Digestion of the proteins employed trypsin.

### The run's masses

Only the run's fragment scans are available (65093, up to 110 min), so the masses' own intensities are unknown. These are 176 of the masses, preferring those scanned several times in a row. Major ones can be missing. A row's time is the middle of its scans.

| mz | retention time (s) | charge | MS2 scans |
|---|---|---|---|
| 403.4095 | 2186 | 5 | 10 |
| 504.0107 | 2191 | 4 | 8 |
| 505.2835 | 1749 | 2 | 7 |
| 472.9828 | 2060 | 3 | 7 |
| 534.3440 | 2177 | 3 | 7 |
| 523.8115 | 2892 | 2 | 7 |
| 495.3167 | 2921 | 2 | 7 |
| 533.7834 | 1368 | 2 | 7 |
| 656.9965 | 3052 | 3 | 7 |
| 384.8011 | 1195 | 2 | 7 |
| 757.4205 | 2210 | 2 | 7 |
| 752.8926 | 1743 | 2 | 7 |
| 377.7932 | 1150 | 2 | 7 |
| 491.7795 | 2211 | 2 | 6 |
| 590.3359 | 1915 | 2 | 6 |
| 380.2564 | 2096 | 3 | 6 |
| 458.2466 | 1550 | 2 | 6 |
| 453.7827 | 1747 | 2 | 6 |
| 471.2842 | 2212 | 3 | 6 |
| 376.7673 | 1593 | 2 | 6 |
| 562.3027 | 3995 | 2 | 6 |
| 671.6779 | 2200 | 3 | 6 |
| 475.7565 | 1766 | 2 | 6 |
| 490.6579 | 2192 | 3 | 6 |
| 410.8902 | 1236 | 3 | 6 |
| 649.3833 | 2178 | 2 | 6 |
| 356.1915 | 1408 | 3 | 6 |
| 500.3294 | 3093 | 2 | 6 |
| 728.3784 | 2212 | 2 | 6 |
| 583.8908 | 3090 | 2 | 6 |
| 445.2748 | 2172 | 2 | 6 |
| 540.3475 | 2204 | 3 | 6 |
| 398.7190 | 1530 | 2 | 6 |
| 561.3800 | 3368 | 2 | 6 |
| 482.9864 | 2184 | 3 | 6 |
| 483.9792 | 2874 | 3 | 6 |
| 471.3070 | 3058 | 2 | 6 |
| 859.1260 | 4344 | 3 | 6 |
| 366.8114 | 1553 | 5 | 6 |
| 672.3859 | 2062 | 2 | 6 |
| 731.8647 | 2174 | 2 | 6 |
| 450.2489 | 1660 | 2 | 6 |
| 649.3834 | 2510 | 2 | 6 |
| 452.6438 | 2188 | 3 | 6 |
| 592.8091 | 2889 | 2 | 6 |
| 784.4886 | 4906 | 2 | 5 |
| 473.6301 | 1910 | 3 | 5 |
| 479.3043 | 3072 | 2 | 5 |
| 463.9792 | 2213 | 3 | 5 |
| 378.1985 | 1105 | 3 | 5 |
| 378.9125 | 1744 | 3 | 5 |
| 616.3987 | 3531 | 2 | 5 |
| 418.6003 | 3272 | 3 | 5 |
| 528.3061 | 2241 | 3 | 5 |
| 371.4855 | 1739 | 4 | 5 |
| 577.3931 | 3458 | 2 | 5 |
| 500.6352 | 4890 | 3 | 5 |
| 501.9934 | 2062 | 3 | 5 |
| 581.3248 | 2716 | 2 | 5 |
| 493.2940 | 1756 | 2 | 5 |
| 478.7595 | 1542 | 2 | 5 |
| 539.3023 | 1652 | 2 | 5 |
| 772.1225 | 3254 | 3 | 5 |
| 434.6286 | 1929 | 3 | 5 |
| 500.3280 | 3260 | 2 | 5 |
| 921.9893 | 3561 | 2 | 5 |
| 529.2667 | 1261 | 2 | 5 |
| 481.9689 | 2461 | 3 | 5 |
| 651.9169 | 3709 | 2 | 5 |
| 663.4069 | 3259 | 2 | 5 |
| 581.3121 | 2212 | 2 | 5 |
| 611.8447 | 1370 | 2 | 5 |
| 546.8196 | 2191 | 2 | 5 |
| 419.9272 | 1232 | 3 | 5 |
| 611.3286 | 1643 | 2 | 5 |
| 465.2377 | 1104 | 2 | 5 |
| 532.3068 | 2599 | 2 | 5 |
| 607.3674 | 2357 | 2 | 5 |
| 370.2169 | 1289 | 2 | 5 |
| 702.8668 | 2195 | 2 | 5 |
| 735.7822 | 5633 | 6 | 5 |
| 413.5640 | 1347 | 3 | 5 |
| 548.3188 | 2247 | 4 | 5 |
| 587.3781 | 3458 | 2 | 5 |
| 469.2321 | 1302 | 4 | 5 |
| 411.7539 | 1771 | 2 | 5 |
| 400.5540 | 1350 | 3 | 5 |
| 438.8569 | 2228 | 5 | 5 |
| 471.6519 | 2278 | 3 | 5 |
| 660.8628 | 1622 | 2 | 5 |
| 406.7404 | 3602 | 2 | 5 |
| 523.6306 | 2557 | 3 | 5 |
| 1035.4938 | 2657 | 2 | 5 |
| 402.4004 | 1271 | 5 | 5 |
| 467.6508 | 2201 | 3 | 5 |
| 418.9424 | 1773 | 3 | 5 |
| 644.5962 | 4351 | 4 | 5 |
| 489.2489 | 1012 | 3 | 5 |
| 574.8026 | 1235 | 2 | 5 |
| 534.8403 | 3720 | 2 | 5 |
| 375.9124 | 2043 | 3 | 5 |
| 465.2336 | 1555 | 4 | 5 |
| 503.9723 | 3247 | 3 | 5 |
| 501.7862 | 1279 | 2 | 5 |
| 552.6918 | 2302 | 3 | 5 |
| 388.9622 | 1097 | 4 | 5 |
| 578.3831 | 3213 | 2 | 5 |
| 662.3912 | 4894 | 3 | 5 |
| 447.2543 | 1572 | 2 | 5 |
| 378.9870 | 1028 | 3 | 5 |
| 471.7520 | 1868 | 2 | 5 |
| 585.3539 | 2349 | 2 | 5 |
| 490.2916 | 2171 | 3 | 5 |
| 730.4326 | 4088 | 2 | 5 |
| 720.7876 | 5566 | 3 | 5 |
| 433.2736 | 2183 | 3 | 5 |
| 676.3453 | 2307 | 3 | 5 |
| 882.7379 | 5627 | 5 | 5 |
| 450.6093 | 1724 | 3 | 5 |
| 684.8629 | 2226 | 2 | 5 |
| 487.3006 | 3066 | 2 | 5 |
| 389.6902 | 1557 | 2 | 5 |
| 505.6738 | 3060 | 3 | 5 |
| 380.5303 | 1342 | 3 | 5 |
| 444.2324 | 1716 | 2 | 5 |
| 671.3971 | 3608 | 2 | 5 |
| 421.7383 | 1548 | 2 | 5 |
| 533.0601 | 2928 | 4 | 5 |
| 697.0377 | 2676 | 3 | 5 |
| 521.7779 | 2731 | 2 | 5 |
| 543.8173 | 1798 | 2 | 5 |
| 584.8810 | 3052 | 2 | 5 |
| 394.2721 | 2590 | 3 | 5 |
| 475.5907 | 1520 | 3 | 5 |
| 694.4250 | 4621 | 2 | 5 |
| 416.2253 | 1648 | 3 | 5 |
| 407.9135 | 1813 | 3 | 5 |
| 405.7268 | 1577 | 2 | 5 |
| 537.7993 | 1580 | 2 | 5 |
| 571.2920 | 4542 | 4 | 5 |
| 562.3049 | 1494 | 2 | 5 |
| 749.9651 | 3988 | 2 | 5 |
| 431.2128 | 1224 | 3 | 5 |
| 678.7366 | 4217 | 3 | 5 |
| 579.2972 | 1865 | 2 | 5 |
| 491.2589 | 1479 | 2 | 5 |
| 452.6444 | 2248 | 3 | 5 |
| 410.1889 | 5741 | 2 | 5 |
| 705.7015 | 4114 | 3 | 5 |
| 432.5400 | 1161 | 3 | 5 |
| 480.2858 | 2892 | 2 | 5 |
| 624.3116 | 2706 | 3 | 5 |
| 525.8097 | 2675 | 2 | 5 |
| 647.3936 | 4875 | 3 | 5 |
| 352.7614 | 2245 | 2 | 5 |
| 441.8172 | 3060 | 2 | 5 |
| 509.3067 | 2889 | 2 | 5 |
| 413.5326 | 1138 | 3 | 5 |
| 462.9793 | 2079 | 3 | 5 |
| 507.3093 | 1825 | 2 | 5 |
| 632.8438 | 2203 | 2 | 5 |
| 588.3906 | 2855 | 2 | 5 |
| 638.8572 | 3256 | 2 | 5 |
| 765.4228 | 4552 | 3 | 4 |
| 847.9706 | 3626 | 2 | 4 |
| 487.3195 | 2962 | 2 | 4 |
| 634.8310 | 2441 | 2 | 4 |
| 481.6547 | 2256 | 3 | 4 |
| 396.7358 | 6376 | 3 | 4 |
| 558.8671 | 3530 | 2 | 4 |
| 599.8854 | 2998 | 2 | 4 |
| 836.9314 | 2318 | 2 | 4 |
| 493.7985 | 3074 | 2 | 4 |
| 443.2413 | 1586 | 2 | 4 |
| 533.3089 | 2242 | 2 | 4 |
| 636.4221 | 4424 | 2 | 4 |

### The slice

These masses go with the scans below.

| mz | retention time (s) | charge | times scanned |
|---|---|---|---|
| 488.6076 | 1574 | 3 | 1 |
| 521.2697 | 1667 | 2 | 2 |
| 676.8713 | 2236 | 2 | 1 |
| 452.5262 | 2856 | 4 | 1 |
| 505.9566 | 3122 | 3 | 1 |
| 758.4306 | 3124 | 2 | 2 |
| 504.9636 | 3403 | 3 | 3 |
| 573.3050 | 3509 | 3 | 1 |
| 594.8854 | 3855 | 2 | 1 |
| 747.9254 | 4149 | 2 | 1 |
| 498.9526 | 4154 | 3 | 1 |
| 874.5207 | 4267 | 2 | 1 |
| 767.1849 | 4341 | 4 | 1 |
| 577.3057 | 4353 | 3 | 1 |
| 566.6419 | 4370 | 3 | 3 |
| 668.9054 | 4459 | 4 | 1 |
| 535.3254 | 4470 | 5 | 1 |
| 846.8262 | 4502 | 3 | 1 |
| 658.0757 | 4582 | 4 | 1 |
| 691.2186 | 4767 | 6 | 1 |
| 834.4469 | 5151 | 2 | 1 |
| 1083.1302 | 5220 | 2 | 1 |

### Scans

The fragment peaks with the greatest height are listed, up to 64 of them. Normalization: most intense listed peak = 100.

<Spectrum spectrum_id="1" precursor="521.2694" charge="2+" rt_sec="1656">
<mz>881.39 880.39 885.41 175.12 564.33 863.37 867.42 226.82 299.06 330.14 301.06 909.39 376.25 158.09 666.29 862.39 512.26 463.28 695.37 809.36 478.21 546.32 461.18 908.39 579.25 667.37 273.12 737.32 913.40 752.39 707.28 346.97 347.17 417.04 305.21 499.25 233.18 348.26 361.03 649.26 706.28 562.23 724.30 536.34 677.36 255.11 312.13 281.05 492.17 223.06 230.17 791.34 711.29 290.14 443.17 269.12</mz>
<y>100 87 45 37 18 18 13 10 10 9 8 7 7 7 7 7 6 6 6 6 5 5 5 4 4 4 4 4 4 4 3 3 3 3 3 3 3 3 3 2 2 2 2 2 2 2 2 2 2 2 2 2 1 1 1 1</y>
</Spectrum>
Likeliest peptide: [+304.2071]-ASTMGDR
Estimated confidence: 0.99
Lower-ranked matches: none found
Interpreted peaks: 175.12 [y(1)] | 564.33 [b(3)] | 867.42 [b(6)] | 330.14 [y(3)-NH3] | 376.25 [b(1)] | 158.09 [y(1)-NH3] | 666.29 [y(6)] | 512.26 [precursor-H2O²⁺] | 463.28 [b(2)] | 695.37 [b(4)] | 478.21 [y(4)] | 546.32 [b(3)-H2O] | 461.18 [y(4)-NH3] | 579.25 [y(5)] | 667.37 [a(4)] | 273.12 [y(2)-NH3] | 752.39 [b(5)] | 347.17 [y(3)] | 305.21 [intact tag] | 348.26 [a(1)] | 649.26 [y(6)-NH3] | 562.23 [y(5)-NH3] | 536.34 [a(3)] | 677.36 [b(4)-H2O] | 290.14 [y(2)]

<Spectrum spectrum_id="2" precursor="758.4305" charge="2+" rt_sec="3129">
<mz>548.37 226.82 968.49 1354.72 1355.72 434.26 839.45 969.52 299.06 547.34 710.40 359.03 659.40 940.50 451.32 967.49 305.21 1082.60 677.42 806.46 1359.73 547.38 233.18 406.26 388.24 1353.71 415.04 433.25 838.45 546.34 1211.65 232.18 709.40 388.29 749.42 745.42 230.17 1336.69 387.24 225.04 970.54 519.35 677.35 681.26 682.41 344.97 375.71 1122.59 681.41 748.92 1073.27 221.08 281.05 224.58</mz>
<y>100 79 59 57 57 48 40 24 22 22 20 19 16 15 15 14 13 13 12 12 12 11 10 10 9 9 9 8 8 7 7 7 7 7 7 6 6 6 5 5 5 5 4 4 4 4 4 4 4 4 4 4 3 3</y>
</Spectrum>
Likeliest peptide: [+304.2071]-EIYEEPK[+304.2071]
Estimated confidence: 0.99
Lower-ranked matches: none found
Interpreted peaks: 548.37 [y(2)] | 968.49 [b(5)] | 434.26 [b(1)] | 839.45 [b(4)] | 969.52 [y(5)] | 547.34 [b(2)] | 710.40 [b(3)] | 659.40 [y(3)-H2O] | 940.50 [a(5)] | 451.32 [y(1)] | 305.21 [intact tag] | 1082.60 [y(6)] | 677.42 [y(3)] | 806.46 [y(4)] | 406.26 [a(1)] | 749.42 [precursor-H2O²⁺] | 519.35 [a(2)] | 682.41 [a(3)]

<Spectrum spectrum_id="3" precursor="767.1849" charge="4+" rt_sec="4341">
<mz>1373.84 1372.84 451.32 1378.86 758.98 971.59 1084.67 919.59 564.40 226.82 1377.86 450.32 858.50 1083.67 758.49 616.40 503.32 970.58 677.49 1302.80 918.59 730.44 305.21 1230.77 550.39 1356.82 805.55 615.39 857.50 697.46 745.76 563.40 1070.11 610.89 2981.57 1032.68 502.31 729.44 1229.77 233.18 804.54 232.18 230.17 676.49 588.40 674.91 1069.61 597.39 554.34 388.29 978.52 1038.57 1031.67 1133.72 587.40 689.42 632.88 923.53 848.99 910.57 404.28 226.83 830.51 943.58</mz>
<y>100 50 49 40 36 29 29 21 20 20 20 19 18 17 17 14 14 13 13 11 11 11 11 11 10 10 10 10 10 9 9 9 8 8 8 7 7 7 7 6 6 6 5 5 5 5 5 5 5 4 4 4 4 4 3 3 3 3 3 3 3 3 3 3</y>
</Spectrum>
Likeliest peptide: [+304.2071]-AANK[+304.2071]NIQSFNSGDTVNVFVK[+304.2071]
Estimated confidence: 0.90
Lower-ranked matches: none found
Interpreted peaks: 451.32 [y(1)] | 305.21 [intact tag] | 550.39 [y(2)] | 697.46 [y(3)] | 610.89 [b(6)²⁺] | 674.91 [b(7)²⁺] | 554.34 [b(5)²⁺] | 978.52 [b(13)²⁺] | 848.99 [b(10)²⁺] | 910.57 [y(5)]
Further peaks fit a co-eluting peptide: [+304.2071]-PTINQLIK[+304.2071] (2+, m/z 767.99): 503.32 [b(2)] | 564.40 [y(2)] | 616.40 [b(3)] | 677.49 [y(3)] | 730.44 [b(4)] | 805.55 [y(4)] | 858.50 [b(5)] | 919.59 [y(5)] | 971.59 [b(6)] | 1032.68 [y(6)] | 1084.67 [b(7)] | 1133.72 [y(7)]

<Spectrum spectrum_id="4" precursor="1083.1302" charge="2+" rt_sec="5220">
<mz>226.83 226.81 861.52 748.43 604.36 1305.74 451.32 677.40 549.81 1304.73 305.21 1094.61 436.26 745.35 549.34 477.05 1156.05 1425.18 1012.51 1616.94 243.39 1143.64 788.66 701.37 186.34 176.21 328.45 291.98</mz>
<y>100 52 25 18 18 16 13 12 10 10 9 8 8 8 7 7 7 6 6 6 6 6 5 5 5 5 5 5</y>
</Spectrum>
Likeliest peptide: [+304.2071]-MLQALPLIESGAADK[+304.2071]
Estimated confidence: 0.99
Lower-ranked matches: none found
Interpreted peaks: 861.52 [b(5)] | 748.43 [b(4)] | 451.32 [y(1)] | 677.40 [b(3)] | 1304.73 [y(10)] | 305.21 [intact tag] | 1094.61 [y(8)] | 436.26 [b(1)] | 549.34 [b(2)] | 1616.94 [y(13)]

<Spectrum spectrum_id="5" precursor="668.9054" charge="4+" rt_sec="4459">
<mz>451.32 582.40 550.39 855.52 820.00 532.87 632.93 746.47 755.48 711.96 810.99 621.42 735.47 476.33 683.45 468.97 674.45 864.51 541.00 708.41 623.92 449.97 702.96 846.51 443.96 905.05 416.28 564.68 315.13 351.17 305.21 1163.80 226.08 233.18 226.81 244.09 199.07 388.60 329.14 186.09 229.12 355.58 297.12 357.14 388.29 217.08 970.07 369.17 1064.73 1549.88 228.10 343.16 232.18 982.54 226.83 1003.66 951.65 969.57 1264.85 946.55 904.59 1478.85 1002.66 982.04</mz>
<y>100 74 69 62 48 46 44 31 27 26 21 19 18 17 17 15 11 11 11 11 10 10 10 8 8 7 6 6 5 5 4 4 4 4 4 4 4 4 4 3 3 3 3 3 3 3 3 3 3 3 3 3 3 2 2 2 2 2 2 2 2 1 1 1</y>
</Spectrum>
Likeliest peptide: [+304.2071]-K[+304.2071]TLLVTTGSEAVENAVK[+304.2071]
Estimated confidence: 0.99
Lower-ranked matches: none found
Interpreted peaks: 451.32 [y(1)] | 582.40 [b(5)²⁺] | 550.39 [y(2)] | 855.52 [b(11)²⁺] | 820.00 [b(10)²⁺] | 532.87 [b(4)²⁺] | 632.93 [b(6)²⁺] | 746.47 [b(9)-H2O²⁺] | 755.48 [b(9)²⁺] | 711.96 [b(8)²⁺] | 810.99 [b(10)-H2O²⁺] | 621.42 [y(3)] | 735.47 [y(4)] | 476.33 [b(3)²⁺] | 683.45 [b(7)²⁺] | 674.45 [b(7)-H2O²⁺] | 864.51 [y(5)] | 623.92 [b(6)-H2O²⁺] | 702.96 [b(8)-H2O²⁺] | 846.51 [y(5)-H2O] | 905.05 [b(12)²⁺] | 315.13 [internal-ENA] | 305.21 [intact tag] | 1163.80 [b(5)] | 226.08 [internal-EN-H2O] | 244.09 [internal-EN] | 199.07 [internal-SE-H2O] | 186.09 [internal-NA] | 229.12 [internal-VE] | 297.12 [internal-ENA-H2O] | 217.08 [internal-SE] | 970.07 [b(13)²⁺ M+1] | 1064.73 [b(4)] | 343.16 [internal-VEN] | 951.65 [b(3)] | 969.57 [b(13)²⁺] | 1264.85 [b(6)] | 946.55 [y(6)-NH3]

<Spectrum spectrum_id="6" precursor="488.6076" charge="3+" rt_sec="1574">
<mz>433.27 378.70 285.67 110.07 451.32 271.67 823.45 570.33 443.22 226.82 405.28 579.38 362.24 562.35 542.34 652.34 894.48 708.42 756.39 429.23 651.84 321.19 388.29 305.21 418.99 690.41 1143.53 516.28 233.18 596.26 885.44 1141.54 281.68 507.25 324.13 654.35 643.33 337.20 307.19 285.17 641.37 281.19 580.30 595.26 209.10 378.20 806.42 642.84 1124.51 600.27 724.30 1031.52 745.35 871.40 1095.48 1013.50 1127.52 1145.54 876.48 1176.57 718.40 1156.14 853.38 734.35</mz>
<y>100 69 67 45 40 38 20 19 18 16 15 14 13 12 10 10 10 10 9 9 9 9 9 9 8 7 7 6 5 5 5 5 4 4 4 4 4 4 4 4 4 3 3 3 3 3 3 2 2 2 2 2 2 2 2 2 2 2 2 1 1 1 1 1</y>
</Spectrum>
Likeliest peptide: [+304.2071]-GAHADEQK[+304.2071]
Estimated confidence: 0.99
Lower-ranked matches: none found
Interpreted peaks: 433.27 [b(2)] | 378.70 [b(5)²⁺] | 285.67 [b(3)²⁺] | 110.07 [imm H] | 451.32 [y(1)] | 823.45 [y(4)] | 570.33 [b(3)] | 443.22 [b(6)²⁺] | 405.28 [a(2)] | 579.38 [y(2)] | 362.24 [b(1)] | 562.35 [y(2)-NH3] | 542.34 [a(3)] | 894.48 [y(5)] | 708.42 [y(3)] | 756.39 [b(5)] | 321.19 [b(4)²⁺] | 305.21 [intact tag] | 690.41 [y(3)-H2O] | 516.28 [y(6)²⁺] | 885.44 [b(6)] | 281.68 [y(2)-NH3²⁺] | 507.25 [b(7)²⁺] | 324.13 [internal-HAD] | 641.37 [b(4)] | 209.10 [internal-AH] | 806.42 [y(4)-NH3] | 1013.50 [b(7)] | 876.48 [y(5)-H2O]

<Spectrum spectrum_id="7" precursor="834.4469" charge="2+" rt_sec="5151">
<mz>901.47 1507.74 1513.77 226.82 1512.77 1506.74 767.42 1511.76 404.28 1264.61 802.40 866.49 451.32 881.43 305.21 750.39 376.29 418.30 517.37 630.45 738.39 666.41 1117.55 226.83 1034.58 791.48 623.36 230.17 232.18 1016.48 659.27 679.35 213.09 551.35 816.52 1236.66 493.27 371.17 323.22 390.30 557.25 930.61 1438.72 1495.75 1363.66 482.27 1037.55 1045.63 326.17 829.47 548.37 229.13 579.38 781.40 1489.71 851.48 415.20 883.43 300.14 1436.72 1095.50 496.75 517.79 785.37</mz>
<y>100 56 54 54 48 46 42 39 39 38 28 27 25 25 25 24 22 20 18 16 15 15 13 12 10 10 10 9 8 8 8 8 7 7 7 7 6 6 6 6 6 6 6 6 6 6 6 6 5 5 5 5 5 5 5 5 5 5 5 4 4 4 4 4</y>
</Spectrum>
Likeliest peptide: [+304.2071]-VFTDVPAMAWAR
Estimated confidence: 0.99
Lower-ranked matches: none found
Interpreted peaks: 901.47 [y(8)] | 767.42 [b(4)] | 404.28 [b(1)] | 1264.61 [y(11)] | 802.40 [y(7)] | 866.49 [b(5)] | 305.21 [intact tag] | 376.29 [a(1)] | 1117.55 [y(10)] | 1034.58 [b(7)] | 1016.48 [y(9)] | 551.35 [b(2)] | 1236.66 [b(9)] | 371.17 [internal-PAMA] | 557.25 [internal-PAMAW] | 229.13 [y(2)-NH3] | 415.20 [y(3)-NH3] | 300.14 [internal-PAM] | 785.37 [y(7)-NH3]
Further peaks fit a co-eluting peptide: [+304.2071]-GMWAM[+15.9949]PDLMADMYSQK[+304.2071] (3+, m/z 833.74): 451.32 [y(1)] | 493.27 [b(2)] | 579.38 [y(2)] | 666.41 [y(3)] | 679.35 [b(3)] | 750.39 [b(4)] | 829.47 [y(4)]

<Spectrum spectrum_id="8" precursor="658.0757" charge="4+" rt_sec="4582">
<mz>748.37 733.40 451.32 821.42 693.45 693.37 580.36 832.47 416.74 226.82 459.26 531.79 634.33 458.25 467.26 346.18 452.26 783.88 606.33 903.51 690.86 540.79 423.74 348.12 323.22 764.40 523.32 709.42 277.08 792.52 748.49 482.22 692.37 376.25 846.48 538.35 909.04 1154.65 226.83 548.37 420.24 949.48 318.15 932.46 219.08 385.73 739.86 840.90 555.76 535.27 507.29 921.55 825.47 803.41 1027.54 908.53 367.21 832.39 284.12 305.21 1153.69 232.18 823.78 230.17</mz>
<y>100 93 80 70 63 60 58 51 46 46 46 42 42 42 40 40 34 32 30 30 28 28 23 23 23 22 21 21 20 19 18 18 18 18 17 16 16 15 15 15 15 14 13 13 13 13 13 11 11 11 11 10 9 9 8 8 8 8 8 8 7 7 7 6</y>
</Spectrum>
Likeliest peptide: [+304.2071]-AFVSHSFWNDANQGASFIGNR
Estimated confidence: 0.99
Lower-ranked matches: none found
Interpreted peaks: 748.37 [b(10)²⁺] | 821.42 [y(8)] | 693.37 [y(6)] | 459.26 [y(4)] | 531.79 [b(7)-H2O²⁺] | 458.25 [b(6)-H2O²⁺] | 467.26 [b(6)²⁺] | 346.18 [y(3)] | 783.88 [b(11)²⁺] | 606.33 [y(5)] | 690.86 [b(9)²⁺] | 540.79 [b(7)²⁺] | 423.74 [b(5)²⁺] | 764.40 [y(7)] | 523.32 [b(2)] | 709.42 [b(4)] | 376.25 [b(1)] | 846.48 [b(5)] | 949.48 [y(9)] | 932.46 [y(9)-NH3] | 739.86 [b(10)-NH3²⁺] | 840.90 [b(12)²⁺] | 803.41 [y(8)-H2O] | 832.39 [b(12)-NH3²⁺] | 305.21 [intact tag]

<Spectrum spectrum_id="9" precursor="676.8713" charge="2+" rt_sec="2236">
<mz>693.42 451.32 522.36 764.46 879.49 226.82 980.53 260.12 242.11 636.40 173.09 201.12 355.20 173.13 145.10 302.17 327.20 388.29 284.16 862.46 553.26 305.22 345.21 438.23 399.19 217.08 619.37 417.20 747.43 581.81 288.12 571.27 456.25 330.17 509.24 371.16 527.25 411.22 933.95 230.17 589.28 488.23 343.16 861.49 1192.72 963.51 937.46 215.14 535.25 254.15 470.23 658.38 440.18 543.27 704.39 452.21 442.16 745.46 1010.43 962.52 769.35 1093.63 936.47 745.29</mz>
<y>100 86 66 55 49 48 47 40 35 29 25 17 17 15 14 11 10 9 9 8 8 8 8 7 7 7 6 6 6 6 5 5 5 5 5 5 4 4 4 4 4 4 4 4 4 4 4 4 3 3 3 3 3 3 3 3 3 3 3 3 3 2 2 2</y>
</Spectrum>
Likeliest peptide: TASLTDAGNAK[+304.2071]
Estimated confidence: 0.99
Lower-ranked matches: none found
Interpreted peaks: 693.42 [y(4)] | 451.32 [y(1)] | 522.36 [y(2)] | 764.46 [y(5)] | 879.49 [y(6)] | 980.53 [y(7)] | 260.12 [b(3)] | 242.11 [b(3)-H2O] | 636.40 [y(3)] | 173.09 [b(2)] | 201.12 [internal-SL] | 355.20 [b(4)-H2O] | 173.13 [internal-SL-CO] | 145.10 [a(2)] | 302.17 [internal-SLT] | 284.16 [internal-SLT-H2O] | 862.46 [y(6)-NH3] | 305.22 [intact tag] | 217.08 [internal-TD] | 619.37 [y(3)-NH3] | 417.20 [internal-SLTD] | 747.43 [y(5)-NH3] | 288.12 [internal-TDA] | 571.27 [b(6)-H2O] | 456.25 [b(5)-H2O] | 330.17 [internal-LTD] | 589.28 [b(6)] | 963.51 [y(7)-NH3] | 215.14 [internal-LT] | 962.52 [y(7)-H2O]

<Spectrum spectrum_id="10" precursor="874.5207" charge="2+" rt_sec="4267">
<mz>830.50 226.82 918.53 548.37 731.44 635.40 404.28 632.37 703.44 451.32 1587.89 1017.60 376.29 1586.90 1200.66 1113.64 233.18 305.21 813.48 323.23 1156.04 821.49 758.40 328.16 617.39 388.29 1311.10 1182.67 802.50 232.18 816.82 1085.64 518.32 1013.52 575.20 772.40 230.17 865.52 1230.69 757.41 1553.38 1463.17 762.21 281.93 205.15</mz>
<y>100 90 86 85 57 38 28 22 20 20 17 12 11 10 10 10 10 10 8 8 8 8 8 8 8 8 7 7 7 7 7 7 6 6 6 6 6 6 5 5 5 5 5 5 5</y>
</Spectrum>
Likeliest peptide: [+304.2071]-VNGGVVPWSPK[+304.2071]
Estimated confidence: 0.99
Lower-ranked matches: none found
Interpreted peaks: 830.50 [b(6)] | 918.53 [y(5)] | 548.37 [y(2)] | 731.44 [b(5)] | 635.40 [y(3)] | 404.28 [b(1)] | 632.37 [b(4)] | 703.44 [a(5)] | 451.32 [y(1)] | 1017.60 [y(6)] | 376.29 [a(1)] | 1200.66 [b(9)] | 1113.64 [b(8)] | 305.21 [intact tag] | 813.48 [b(6)-NH3] | 821.49 [y(4)] | 328.16 [internal-NGGV] | 617.39 [y(3)-H2O] | 802.50 [a(6)] | 1085.64 [a(8)] | 518.32 [b(2)] | 865.52 [precursor-H2O²⁺]

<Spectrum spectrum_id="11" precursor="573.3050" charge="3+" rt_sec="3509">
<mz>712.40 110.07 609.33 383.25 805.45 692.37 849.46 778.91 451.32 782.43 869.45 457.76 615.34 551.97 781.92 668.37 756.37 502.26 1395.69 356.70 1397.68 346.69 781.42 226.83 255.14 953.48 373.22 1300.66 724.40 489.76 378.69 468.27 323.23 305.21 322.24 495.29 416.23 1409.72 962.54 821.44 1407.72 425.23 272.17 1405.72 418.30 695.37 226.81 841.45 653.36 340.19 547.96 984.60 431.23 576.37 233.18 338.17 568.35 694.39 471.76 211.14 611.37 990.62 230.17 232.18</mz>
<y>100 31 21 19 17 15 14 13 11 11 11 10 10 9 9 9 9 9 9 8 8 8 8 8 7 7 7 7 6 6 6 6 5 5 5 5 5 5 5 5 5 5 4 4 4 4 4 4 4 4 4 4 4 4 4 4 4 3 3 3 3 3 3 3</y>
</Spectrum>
Likeliest peptide: [+304.2071]-W[+3.9949]NM[+15.9949]LHPLETPR
Estimated confidence: 0.90
Lower-ranked matches: none found
Interpreted peaks: 712.40 [y(6)] | 110.07 [imm H] | 609.33 [b(2)] | 805.45 [b(4)-CH4SO] | 692.37 [b(3)-CH4SO] | 849.46 [y(7)] | 869.45 [b(4)] | 615.34 [y(5)] | 551.97 [precursor-CH4SO³⁺] | 756.37 [b(3)] | 502.26 [y(4)] | 356.70 [y(6)²⁺] | 255.14 [y(2)-NH3] | 373.22 [y(3)] | 305.21 [intact tag] | 495.29 [b(1)] | 416.23 [y(7)-H2O²⁺] | 962.54 [y(8)] | 425.23 [y(7)²⁺] | 272.17 [y(2)] | 695.37 [y(6)-NH3] | 841.45 [a(4)] | 340.19 [internal-PLE] | 694.39 [y(6)-H2O] | 211.14 [internal-PL]

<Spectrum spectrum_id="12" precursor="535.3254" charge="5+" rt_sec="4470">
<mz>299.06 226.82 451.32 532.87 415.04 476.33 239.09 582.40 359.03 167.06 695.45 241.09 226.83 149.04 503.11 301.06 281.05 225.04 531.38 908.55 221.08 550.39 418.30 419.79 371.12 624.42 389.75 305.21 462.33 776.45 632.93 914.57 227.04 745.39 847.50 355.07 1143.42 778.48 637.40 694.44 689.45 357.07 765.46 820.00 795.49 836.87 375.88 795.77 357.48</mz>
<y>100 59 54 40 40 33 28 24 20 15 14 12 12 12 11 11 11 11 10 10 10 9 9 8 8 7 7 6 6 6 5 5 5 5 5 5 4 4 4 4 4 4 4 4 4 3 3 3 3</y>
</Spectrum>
Same neutral mass as scan 5, in a different charge state and at about the same time. The peaks in common include scan 5's b(3)²⁺, b(4)²⁺, b(5)²⁺, b(6)²⁺, b(10)²⁺, y(1) and y(2).
Likeliest peptide: [+304.2071]-K[+304.2071]TLLVTTGSEAVENAVK[+304.2071]
Estimated confidence: 0.99
Lower-ranked matches: none found
Interpreted peaks: 451.32 [y(1)] | 532.87 [b(4)²⁺] | 476.33 [b(3)²⁺] | 582.40 [b(5)²⁺] | 550.39 [y(2)] | 419.79 [b(2)²⁺] | 305.21 [intact tag] | 632.93 [b(6)²⁺] | 820.00 [b(10)²⁺]

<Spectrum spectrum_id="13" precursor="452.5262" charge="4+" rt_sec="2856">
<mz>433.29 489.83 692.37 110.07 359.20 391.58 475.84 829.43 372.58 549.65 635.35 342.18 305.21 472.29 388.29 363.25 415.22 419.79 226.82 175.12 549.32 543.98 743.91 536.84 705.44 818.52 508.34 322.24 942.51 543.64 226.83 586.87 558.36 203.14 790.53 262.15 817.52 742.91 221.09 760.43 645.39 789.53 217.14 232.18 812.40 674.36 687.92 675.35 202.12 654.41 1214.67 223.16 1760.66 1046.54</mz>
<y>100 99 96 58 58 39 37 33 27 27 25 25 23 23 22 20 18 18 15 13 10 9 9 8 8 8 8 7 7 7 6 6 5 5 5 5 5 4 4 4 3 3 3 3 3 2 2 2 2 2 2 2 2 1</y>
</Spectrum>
Likeliest peptide: [+304.2071]-QK[+304.2071]LHGYLPSR
Estimated confidence: 0.99
Lower-ranked matches: none found
Interpreted peaks: 433.29 [b(2)²⁺] | 489.83 [b(3)²⁺] | 692.37 [y(6)] | 110.07 [imm H] | 359.20 [y(3)] | 391.58 [b(5)³⁺] | 829.43 [y(7)] | 372.58 [b(4)³⁺] | 635.35 [y(5)] | 342.18 [y(3)-NH3] | 305.21 [intact tag] | 472.29 [y(4)] | 415.22 [y(7)²⁺] | 175.12 [y(1)] | 942.51 [y(8)] | 586.87 [b(5)²⁺] | 558.36 [b(4)²⁺] | 262.15 [y(2)] | 221.09 [internal-GY] | 812.40 [y(7)-NH3] | 674.36 [y(6)-H2O] | 687.92 [y(9)²⁺] | 675.35 [y(6)-NH3]

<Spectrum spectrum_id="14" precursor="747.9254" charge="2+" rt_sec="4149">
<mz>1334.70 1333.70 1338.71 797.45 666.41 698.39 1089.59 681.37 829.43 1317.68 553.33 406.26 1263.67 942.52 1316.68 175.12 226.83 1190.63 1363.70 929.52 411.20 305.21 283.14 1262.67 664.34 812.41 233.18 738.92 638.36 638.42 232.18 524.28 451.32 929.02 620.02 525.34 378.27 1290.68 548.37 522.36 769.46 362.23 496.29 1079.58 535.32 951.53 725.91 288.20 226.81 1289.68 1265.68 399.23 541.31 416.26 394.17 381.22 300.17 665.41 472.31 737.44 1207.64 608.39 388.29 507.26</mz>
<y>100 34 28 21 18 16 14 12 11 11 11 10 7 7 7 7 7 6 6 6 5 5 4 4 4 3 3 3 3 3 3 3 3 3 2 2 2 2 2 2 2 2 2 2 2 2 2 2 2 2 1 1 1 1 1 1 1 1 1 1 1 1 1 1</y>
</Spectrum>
Likeliest peptide: [+304.2071]-TFIMPGQQLR
Estimated confidence: 0.99
Lower-ranked matches: none found
Interpreted peaks: 797.45 [b(4)] | 666.41 [b(3)] | 698.39 [y(6)] | 1089.59 [y(9)] | 681.37 [y(6)-NH3] | 829.43 [y(7)] | 553.33 [b(2)] | 406.26 [b(1)] | 942.52 [y(8)] | 175.12 [y(1)] | 411.20 [internal-PGQQ] | 305.21 [intact tag] | 283.14 [internal-PGQ] | 812.41 [y(7)-NH3] | 738.92 [precursor-H2O²⁺] | 638.42 [a(3)] | 524.28 [internal-PGQQL] | 525.34 [a(2)] | 378.27 [a(1)] | 769.46 [a(4)] | 1079.58 [b(7)] | 535.32 [b(2)-H2O] | 951.53 [b(6)] | 288.20 [y(2)] | 399.23 [y(3)-NH3] | 416.26 [y(3)] | 1207.64 [b(8)]

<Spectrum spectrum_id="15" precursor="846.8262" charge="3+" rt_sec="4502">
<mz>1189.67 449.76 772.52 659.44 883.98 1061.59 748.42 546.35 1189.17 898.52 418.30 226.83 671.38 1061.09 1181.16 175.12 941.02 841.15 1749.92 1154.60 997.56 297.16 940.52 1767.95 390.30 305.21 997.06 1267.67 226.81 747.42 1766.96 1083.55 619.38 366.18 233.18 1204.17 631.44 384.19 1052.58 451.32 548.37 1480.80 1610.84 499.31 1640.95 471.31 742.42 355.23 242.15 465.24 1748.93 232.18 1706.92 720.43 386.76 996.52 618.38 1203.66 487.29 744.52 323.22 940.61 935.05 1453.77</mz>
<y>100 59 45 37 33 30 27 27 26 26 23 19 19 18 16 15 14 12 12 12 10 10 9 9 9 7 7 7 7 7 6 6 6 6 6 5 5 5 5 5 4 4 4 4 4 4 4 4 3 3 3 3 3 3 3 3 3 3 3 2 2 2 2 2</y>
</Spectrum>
Likeliest peptide: [+304.2071]-LQIIPAQSVIASDARPSQAIR
Estimated confidence: 0.90
Lower-ranked matches: none found
Interpreted peaks: 449.76 [y(8)²⁺] | 772.52 [b(4)] | 659.44 [b(3)] | 883.98 [y(17)²⁺] | 1061.59 [y(20)²⁺ M+1] | 546.35 [b(2)] | 898.52 [y(8)] | 418.30 [b(1)] | 671.38 [y(6)] | 1061.09 [y(20)²⁺] | 175.12 [y(1)] | 941.02 [y(18)²⁺ M+1] | 841.15 [precursor-NH3³⁺] | 1749.92 [y(17)-NH3] | 997.56 [y(19)²⁺ M+1] | 297.16 [internal-PAQ] | 940.52 [y(18)²⁺] | 1767.95 [y(17) M+1] | 390.30 [a(1)] | 305.21 [intact tag] | 997.06 [y(19)²⁺] | 1267.67 [y(12)-NH3] | 1766.96 [y(17)] | 1083.55 [y(10)-NH3] | 631.44 [a(3)] | 384.19 [internal-PAQS] | 1052.58 [y(20)-NH3²⁺] | 1640.95 [b(13)] | 355.23 [internal-QII] | 242.15 [internal-QI] | 1748.93 [y(17)-H2O] | 996.52 [y(9)-NH3] | 487.29 [y(4)] | 744.52 [a(4)] | 940.61 [b(6)] | 1453.77 [y(14)-NH3]

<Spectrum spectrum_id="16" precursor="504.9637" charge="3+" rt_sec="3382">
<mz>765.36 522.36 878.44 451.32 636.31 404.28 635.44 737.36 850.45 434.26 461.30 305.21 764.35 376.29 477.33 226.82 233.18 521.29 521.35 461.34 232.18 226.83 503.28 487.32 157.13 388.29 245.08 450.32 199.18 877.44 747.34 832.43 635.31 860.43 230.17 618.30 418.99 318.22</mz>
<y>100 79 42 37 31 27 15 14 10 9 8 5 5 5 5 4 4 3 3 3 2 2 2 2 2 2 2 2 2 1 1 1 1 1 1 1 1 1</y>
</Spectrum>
Likeliest peptide: [+304.2071]-ESDELIAK[+304.2071]
Estimated confidence: 0.99
Lower-ranked matches: none found
Interpreted peaks: 765.36 [b(4)] | 522.36 [y(2)] | 878.44 [b(5)] | 451.32 [y(1)] | 636.31 [b(3)] | 635.44 [y(3)] | 737.36 [a(4)] | 850.45 [a(5)] | 434.26 [b(1)] | 305.21 [intact tag] | 521.29 [b(2)] | 503.28 [b(2)-H2O] | 245.08 [internal-DE] | 747.34 [b(4)-H2O] | 860.43 [b(5)-H2O] | 618.30 [b(3)-H2O] | 318.22 [y(3)²⁺]

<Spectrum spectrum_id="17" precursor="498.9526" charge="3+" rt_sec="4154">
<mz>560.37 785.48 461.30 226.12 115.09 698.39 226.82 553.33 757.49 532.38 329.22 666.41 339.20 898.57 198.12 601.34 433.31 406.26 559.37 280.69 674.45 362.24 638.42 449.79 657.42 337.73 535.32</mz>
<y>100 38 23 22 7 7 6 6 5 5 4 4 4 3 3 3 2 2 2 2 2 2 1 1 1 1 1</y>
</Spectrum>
The same neutral mass as scan 14, in a different charge state and at about the same time. The peaks in common include scan 14's b(1), b(2), b(3) and y(6).
Likeliest peptide: [+304.2071]-TFIMPGQQLR
Estimated confidence: 0.90
Lower-ranked matches: none found
Interpreted peaks: 698.39 [y(6)] | 553.33 [b(2)] | 666.41 [b(3)] | 601.34 [y(5)] | 406.26 [b(1)] | 638.42 [a(3)] | 535.32 [b(2)-H2O]

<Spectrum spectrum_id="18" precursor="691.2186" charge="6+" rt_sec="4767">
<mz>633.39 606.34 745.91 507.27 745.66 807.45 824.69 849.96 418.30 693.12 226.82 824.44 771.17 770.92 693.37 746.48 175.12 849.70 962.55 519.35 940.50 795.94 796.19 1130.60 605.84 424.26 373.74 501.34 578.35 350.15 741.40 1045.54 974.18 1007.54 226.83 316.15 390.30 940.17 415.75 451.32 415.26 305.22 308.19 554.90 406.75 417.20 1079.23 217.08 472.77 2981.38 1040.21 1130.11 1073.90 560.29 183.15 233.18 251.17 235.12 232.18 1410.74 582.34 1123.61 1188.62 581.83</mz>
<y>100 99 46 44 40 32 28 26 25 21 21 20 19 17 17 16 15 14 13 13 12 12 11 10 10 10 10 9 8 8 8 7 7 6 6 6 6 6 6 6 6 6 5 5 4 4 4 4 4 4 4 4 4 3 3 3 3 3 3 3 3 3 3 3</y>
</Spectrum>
Likeliest peptide: no peptide assigned

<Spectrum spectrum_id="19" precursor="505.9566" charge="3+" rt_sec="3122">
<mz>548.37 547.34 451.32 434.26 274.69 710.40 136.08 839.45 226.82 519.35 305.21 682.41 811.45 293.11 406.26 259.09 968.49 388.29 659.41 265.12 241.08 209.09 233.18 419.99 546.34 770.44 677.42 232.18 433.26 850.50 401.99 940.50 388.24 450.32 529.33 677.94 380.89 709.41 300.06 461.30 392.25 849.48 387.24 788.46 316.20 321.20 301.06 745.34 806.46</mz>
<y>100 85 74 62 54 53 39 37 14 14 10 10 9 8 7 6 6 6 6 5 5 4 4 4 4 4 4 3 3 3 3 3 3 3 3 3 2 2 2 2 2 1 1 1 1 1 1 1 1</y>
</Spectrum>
The same neutral mass as scan 2, at another charge and at about the same time. Recurring here: that scan's b(2), b(3), b(4), b(5), y(1), y(2), y(3) and y(4).
Likeliest peptide: [+304.2071]-EIYEEPK[+304.2071]
Estimated confidence: 0.99
Lower-ranked matches: none found
Interpreted peaks: 548.37 [y(2)] | 547.34 [b(2)] | 451.32 [y(1)] | 434.26 [b(1)] | 274.69 [y(2)²⁺] | 710.40 [b(3)] | 136.08 [imm Y] | 839.45 [b(4)] | 519.35 [a(2)] | 305.21 [intact tag] | 682.41 [a(3)] | 811.45 [a(4)] | 293.11 [internal-YE] | 406.26 [a(1)] | 259.09 [internal-EE] | 968.49 [b(5)] | 659.41 [y(3)-H2O] | 265.12 [internal-YE-CO] | 241.08 [internal-EE-H2O] | 677.42 [y(3)] | 940.50 [a(5)] | 529.33 [b(2)-H2O] | 806.46 [y(4)]

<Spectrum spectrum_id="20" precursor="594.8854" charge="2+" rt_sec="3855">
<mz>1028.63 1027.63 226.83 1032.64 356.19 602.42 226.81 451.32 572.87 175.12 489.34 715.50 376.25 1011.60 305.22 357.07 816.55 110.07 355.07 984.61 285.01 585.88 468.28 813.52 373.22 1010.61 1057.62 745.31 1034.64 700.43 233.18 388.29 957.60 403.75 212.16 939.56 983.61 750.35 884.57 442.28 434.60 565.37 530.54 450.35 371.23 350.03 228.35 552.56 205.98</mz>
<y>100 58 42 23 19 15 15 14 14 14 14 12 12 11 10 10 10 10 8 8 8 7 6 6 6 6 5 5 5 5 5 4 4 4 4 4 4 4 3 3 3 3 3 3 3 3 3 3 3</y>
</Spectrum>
Likeliest peptide: [+304.2071]-ALILTPTR
Estimated confidence: 0.99
Lower-ranked matches: none found
Interpreted peaks: 356.19 [y(3)-NH3] | 602.42 [b(3)] | 175.12 [y(1)] | 489.34 [b(2)] | 715.50 [b(4)] | 376.25 [b(1)] | 305.22 [intact tag] | 816.55 [b(5)] | 585.88 [precursor-H2O²⁺] | 813.52 [y(7)] | 373.22 [y(3)] | 700.43 [y(6)]

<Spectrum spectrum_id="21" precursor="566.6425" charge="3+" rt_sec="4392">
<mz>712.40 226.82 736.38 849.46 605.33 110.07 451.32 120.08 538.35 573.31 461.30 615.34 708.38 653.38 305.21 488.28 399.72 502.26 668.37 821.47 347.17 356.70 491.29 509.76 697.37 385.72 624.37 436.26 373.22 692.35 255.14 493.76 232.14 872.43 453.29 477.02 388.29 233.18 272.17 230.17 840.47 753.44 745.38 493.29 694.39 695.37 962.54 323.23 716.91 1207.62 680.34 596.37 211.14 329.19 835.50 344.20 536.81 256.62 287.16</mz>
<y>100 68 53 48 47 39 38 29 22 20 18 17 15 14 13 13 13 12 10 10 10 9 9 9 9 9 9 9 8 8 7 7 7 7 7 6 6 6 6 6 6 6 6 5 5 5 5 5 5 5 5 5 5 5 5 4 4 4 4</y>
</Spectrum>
Compared with scan 11, the neutral mass is about 19.99 Da lighter. Recurring here: that scan's y(2), y(3), y(4), y(5), y(6), y(6)²⁺ and y(8). Shifted by that mass: that scan's b(3) to 736.38, b(4) to 849.46.
Likeliest peptide: [+304.2071]-WNMLHPLETPR
Estimated confidence: 0.99
Lower-ranked matches: none found
Interpreted peaks: 712.40 [y(6)] | 736.38 [b(3)] | 849.46 [b(4)] | 605.33 [b(2)] | 110.07 [imm H] | 615.34 [y(5)] | 708.38 [a(3)] | 305.21 [intact tag] | 502.26 [y(4)] | 821.47 [a(4)] | 356.70 [y(6)²⁺] | 491.29 [b(1)] | 373.22 [y(3)] | 255.14 [y(2)-NH3] | 493.76 [b(5)²⁺] | 272.17 [y(2)] | 694.39 [y(6)-H2O] | 695.37 [y(6)-NH3] | 962.54 [y(8)] | 1207.62 [y(10)] | 211.14 [internal-PL]

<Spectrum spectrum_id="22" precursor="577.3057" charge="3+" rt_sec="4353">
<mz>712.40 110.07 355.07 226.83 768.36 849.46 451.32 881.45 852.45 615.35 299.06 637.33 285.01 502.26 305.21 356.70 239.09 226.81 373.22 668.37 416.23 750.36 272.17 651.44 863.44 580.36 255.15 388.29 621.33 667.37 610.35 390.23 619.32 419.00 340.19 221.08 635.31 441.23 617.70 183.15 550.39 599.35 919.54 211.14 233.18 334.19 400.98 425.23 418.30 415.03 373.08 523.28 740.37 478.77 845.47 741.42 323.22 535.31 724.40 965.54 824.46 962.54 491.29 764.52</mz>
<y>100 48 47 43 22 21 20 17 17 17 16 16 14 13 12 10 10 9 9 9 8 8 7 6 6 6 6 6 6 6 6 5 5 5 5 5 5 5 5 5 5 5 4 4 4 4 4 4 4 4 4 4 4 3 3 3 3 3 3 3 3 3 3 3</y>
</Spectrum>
Compared with scan 21, this peptide measures about 31.99 Da heavier. The peaks in common include scan 21's y(2), y(3), y(4), y(5), y(6), y(6)²⁺ and y(8). Shifted by that mass: scan 21's b(1) to 523.28, b(2) to 637.33, b(3) to 768.36, b(4) to 881.45.
Likeliest peptide: [+304.2071]-W[+31.9898]NMLHPLETPR
Estimated confidence: 0.90
Lower-ranked matches: none found
Interpreted peaks: 712.40 [y(6)] | 110.07 [imm H] | 768.36 [b(3)] | 849.46 [y(7)] | 881.45 [b(4)] | 615.35 [y(5)] | 637.33 [b(2)] | 502.26 [y(4)] | 305.21 [intact tag] | 356.70 [y(6)²⁺] | 373.22 [y(3)] | 416.23 [y(7)-H2O²⁺] | 750.36 [b(3)-H2O] | 272.17 [y(2)] | 863.44 [b(4)-H2O] | 255.15 [y(2)-NH3] | 619.32 [b(2)-H2O] | 340.19 [internal-PLE] | 441.23 [internal-PLET] | 183.15 [internal-PL-CO] | 211.14 [internal-PL] | 425.23 [y(7)²⁺] | 523.28 [b(1)] | 740.37 [a(3)] | 962.54 [y(8)]

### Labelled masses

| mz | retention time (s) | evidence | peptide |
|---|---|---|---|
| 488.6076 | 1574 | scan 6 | [+304.2071]-GAHADEQK[+304.2071] |
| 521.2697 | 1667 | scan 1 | [+304.2071]-ASTMGDR |
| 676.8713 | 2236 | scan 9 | TASLTDAGNAK[+304.2071] |
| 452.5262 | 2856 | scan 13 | [+304.2071]-QK[+304.2071]LHGYLPSR |
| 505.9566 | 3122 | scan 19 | [+304.2071]-EIYEEPK[+304.2071] |
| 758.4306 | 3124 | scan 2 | [+304.2071]-EIYEEPK[+304.2071] |
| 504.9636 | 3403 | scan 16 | [+304.2071]-ESDELIAK[+304.2071] |
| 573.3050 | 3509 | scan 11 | [+304.2071]-W[+3.9949]NM[+15.9949]LHPLETPR |
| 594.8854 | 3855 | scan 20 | [+304.2071]-ALILTPTR |
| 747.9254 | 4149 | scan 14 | [+304.2071]-TFIMPGQQLR |
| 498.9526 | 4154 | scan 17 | [+304.2071]-TFIMPGQQLR |
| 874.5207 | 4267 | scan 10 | [+304.2071]-VNGGVVPWSPK[+304.2071] |
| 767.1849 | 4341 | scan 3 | [+304.2071]-AANK[+304.2071]NIQSFNSGDTVNVFVK[+304.2071] |
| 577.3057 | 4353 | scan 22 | [+304.2071]-W[+31.9898]NMLHPLETPR |
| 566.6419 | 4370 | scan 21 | [+304.2071]-WNMLHPLETPR |
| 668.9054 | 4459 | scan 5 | [+304.2071]-K[+304.2071]TLLVTTGSEAVENAVK[+304.2071] |
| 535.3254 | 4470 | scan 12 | [+304.2071]-K[+304.2071]TLLVTTGSEAVENAVK[+304.2071] |
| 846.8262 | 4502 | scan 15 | [+304.2071]-LQIIPAQSVIASDARPSQAIR |
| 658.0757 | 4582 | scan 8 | [+304.2071]-AFVSHSFWNDANQGASFIGNR |
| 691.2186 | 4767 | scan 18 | unassigned |
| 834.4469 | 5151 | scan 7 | [+304.2071]-VFTDVPAMAWAR |
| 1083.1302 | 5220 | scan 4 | [+304.2071]-MLQALPLIESGAADK[+304.2071] |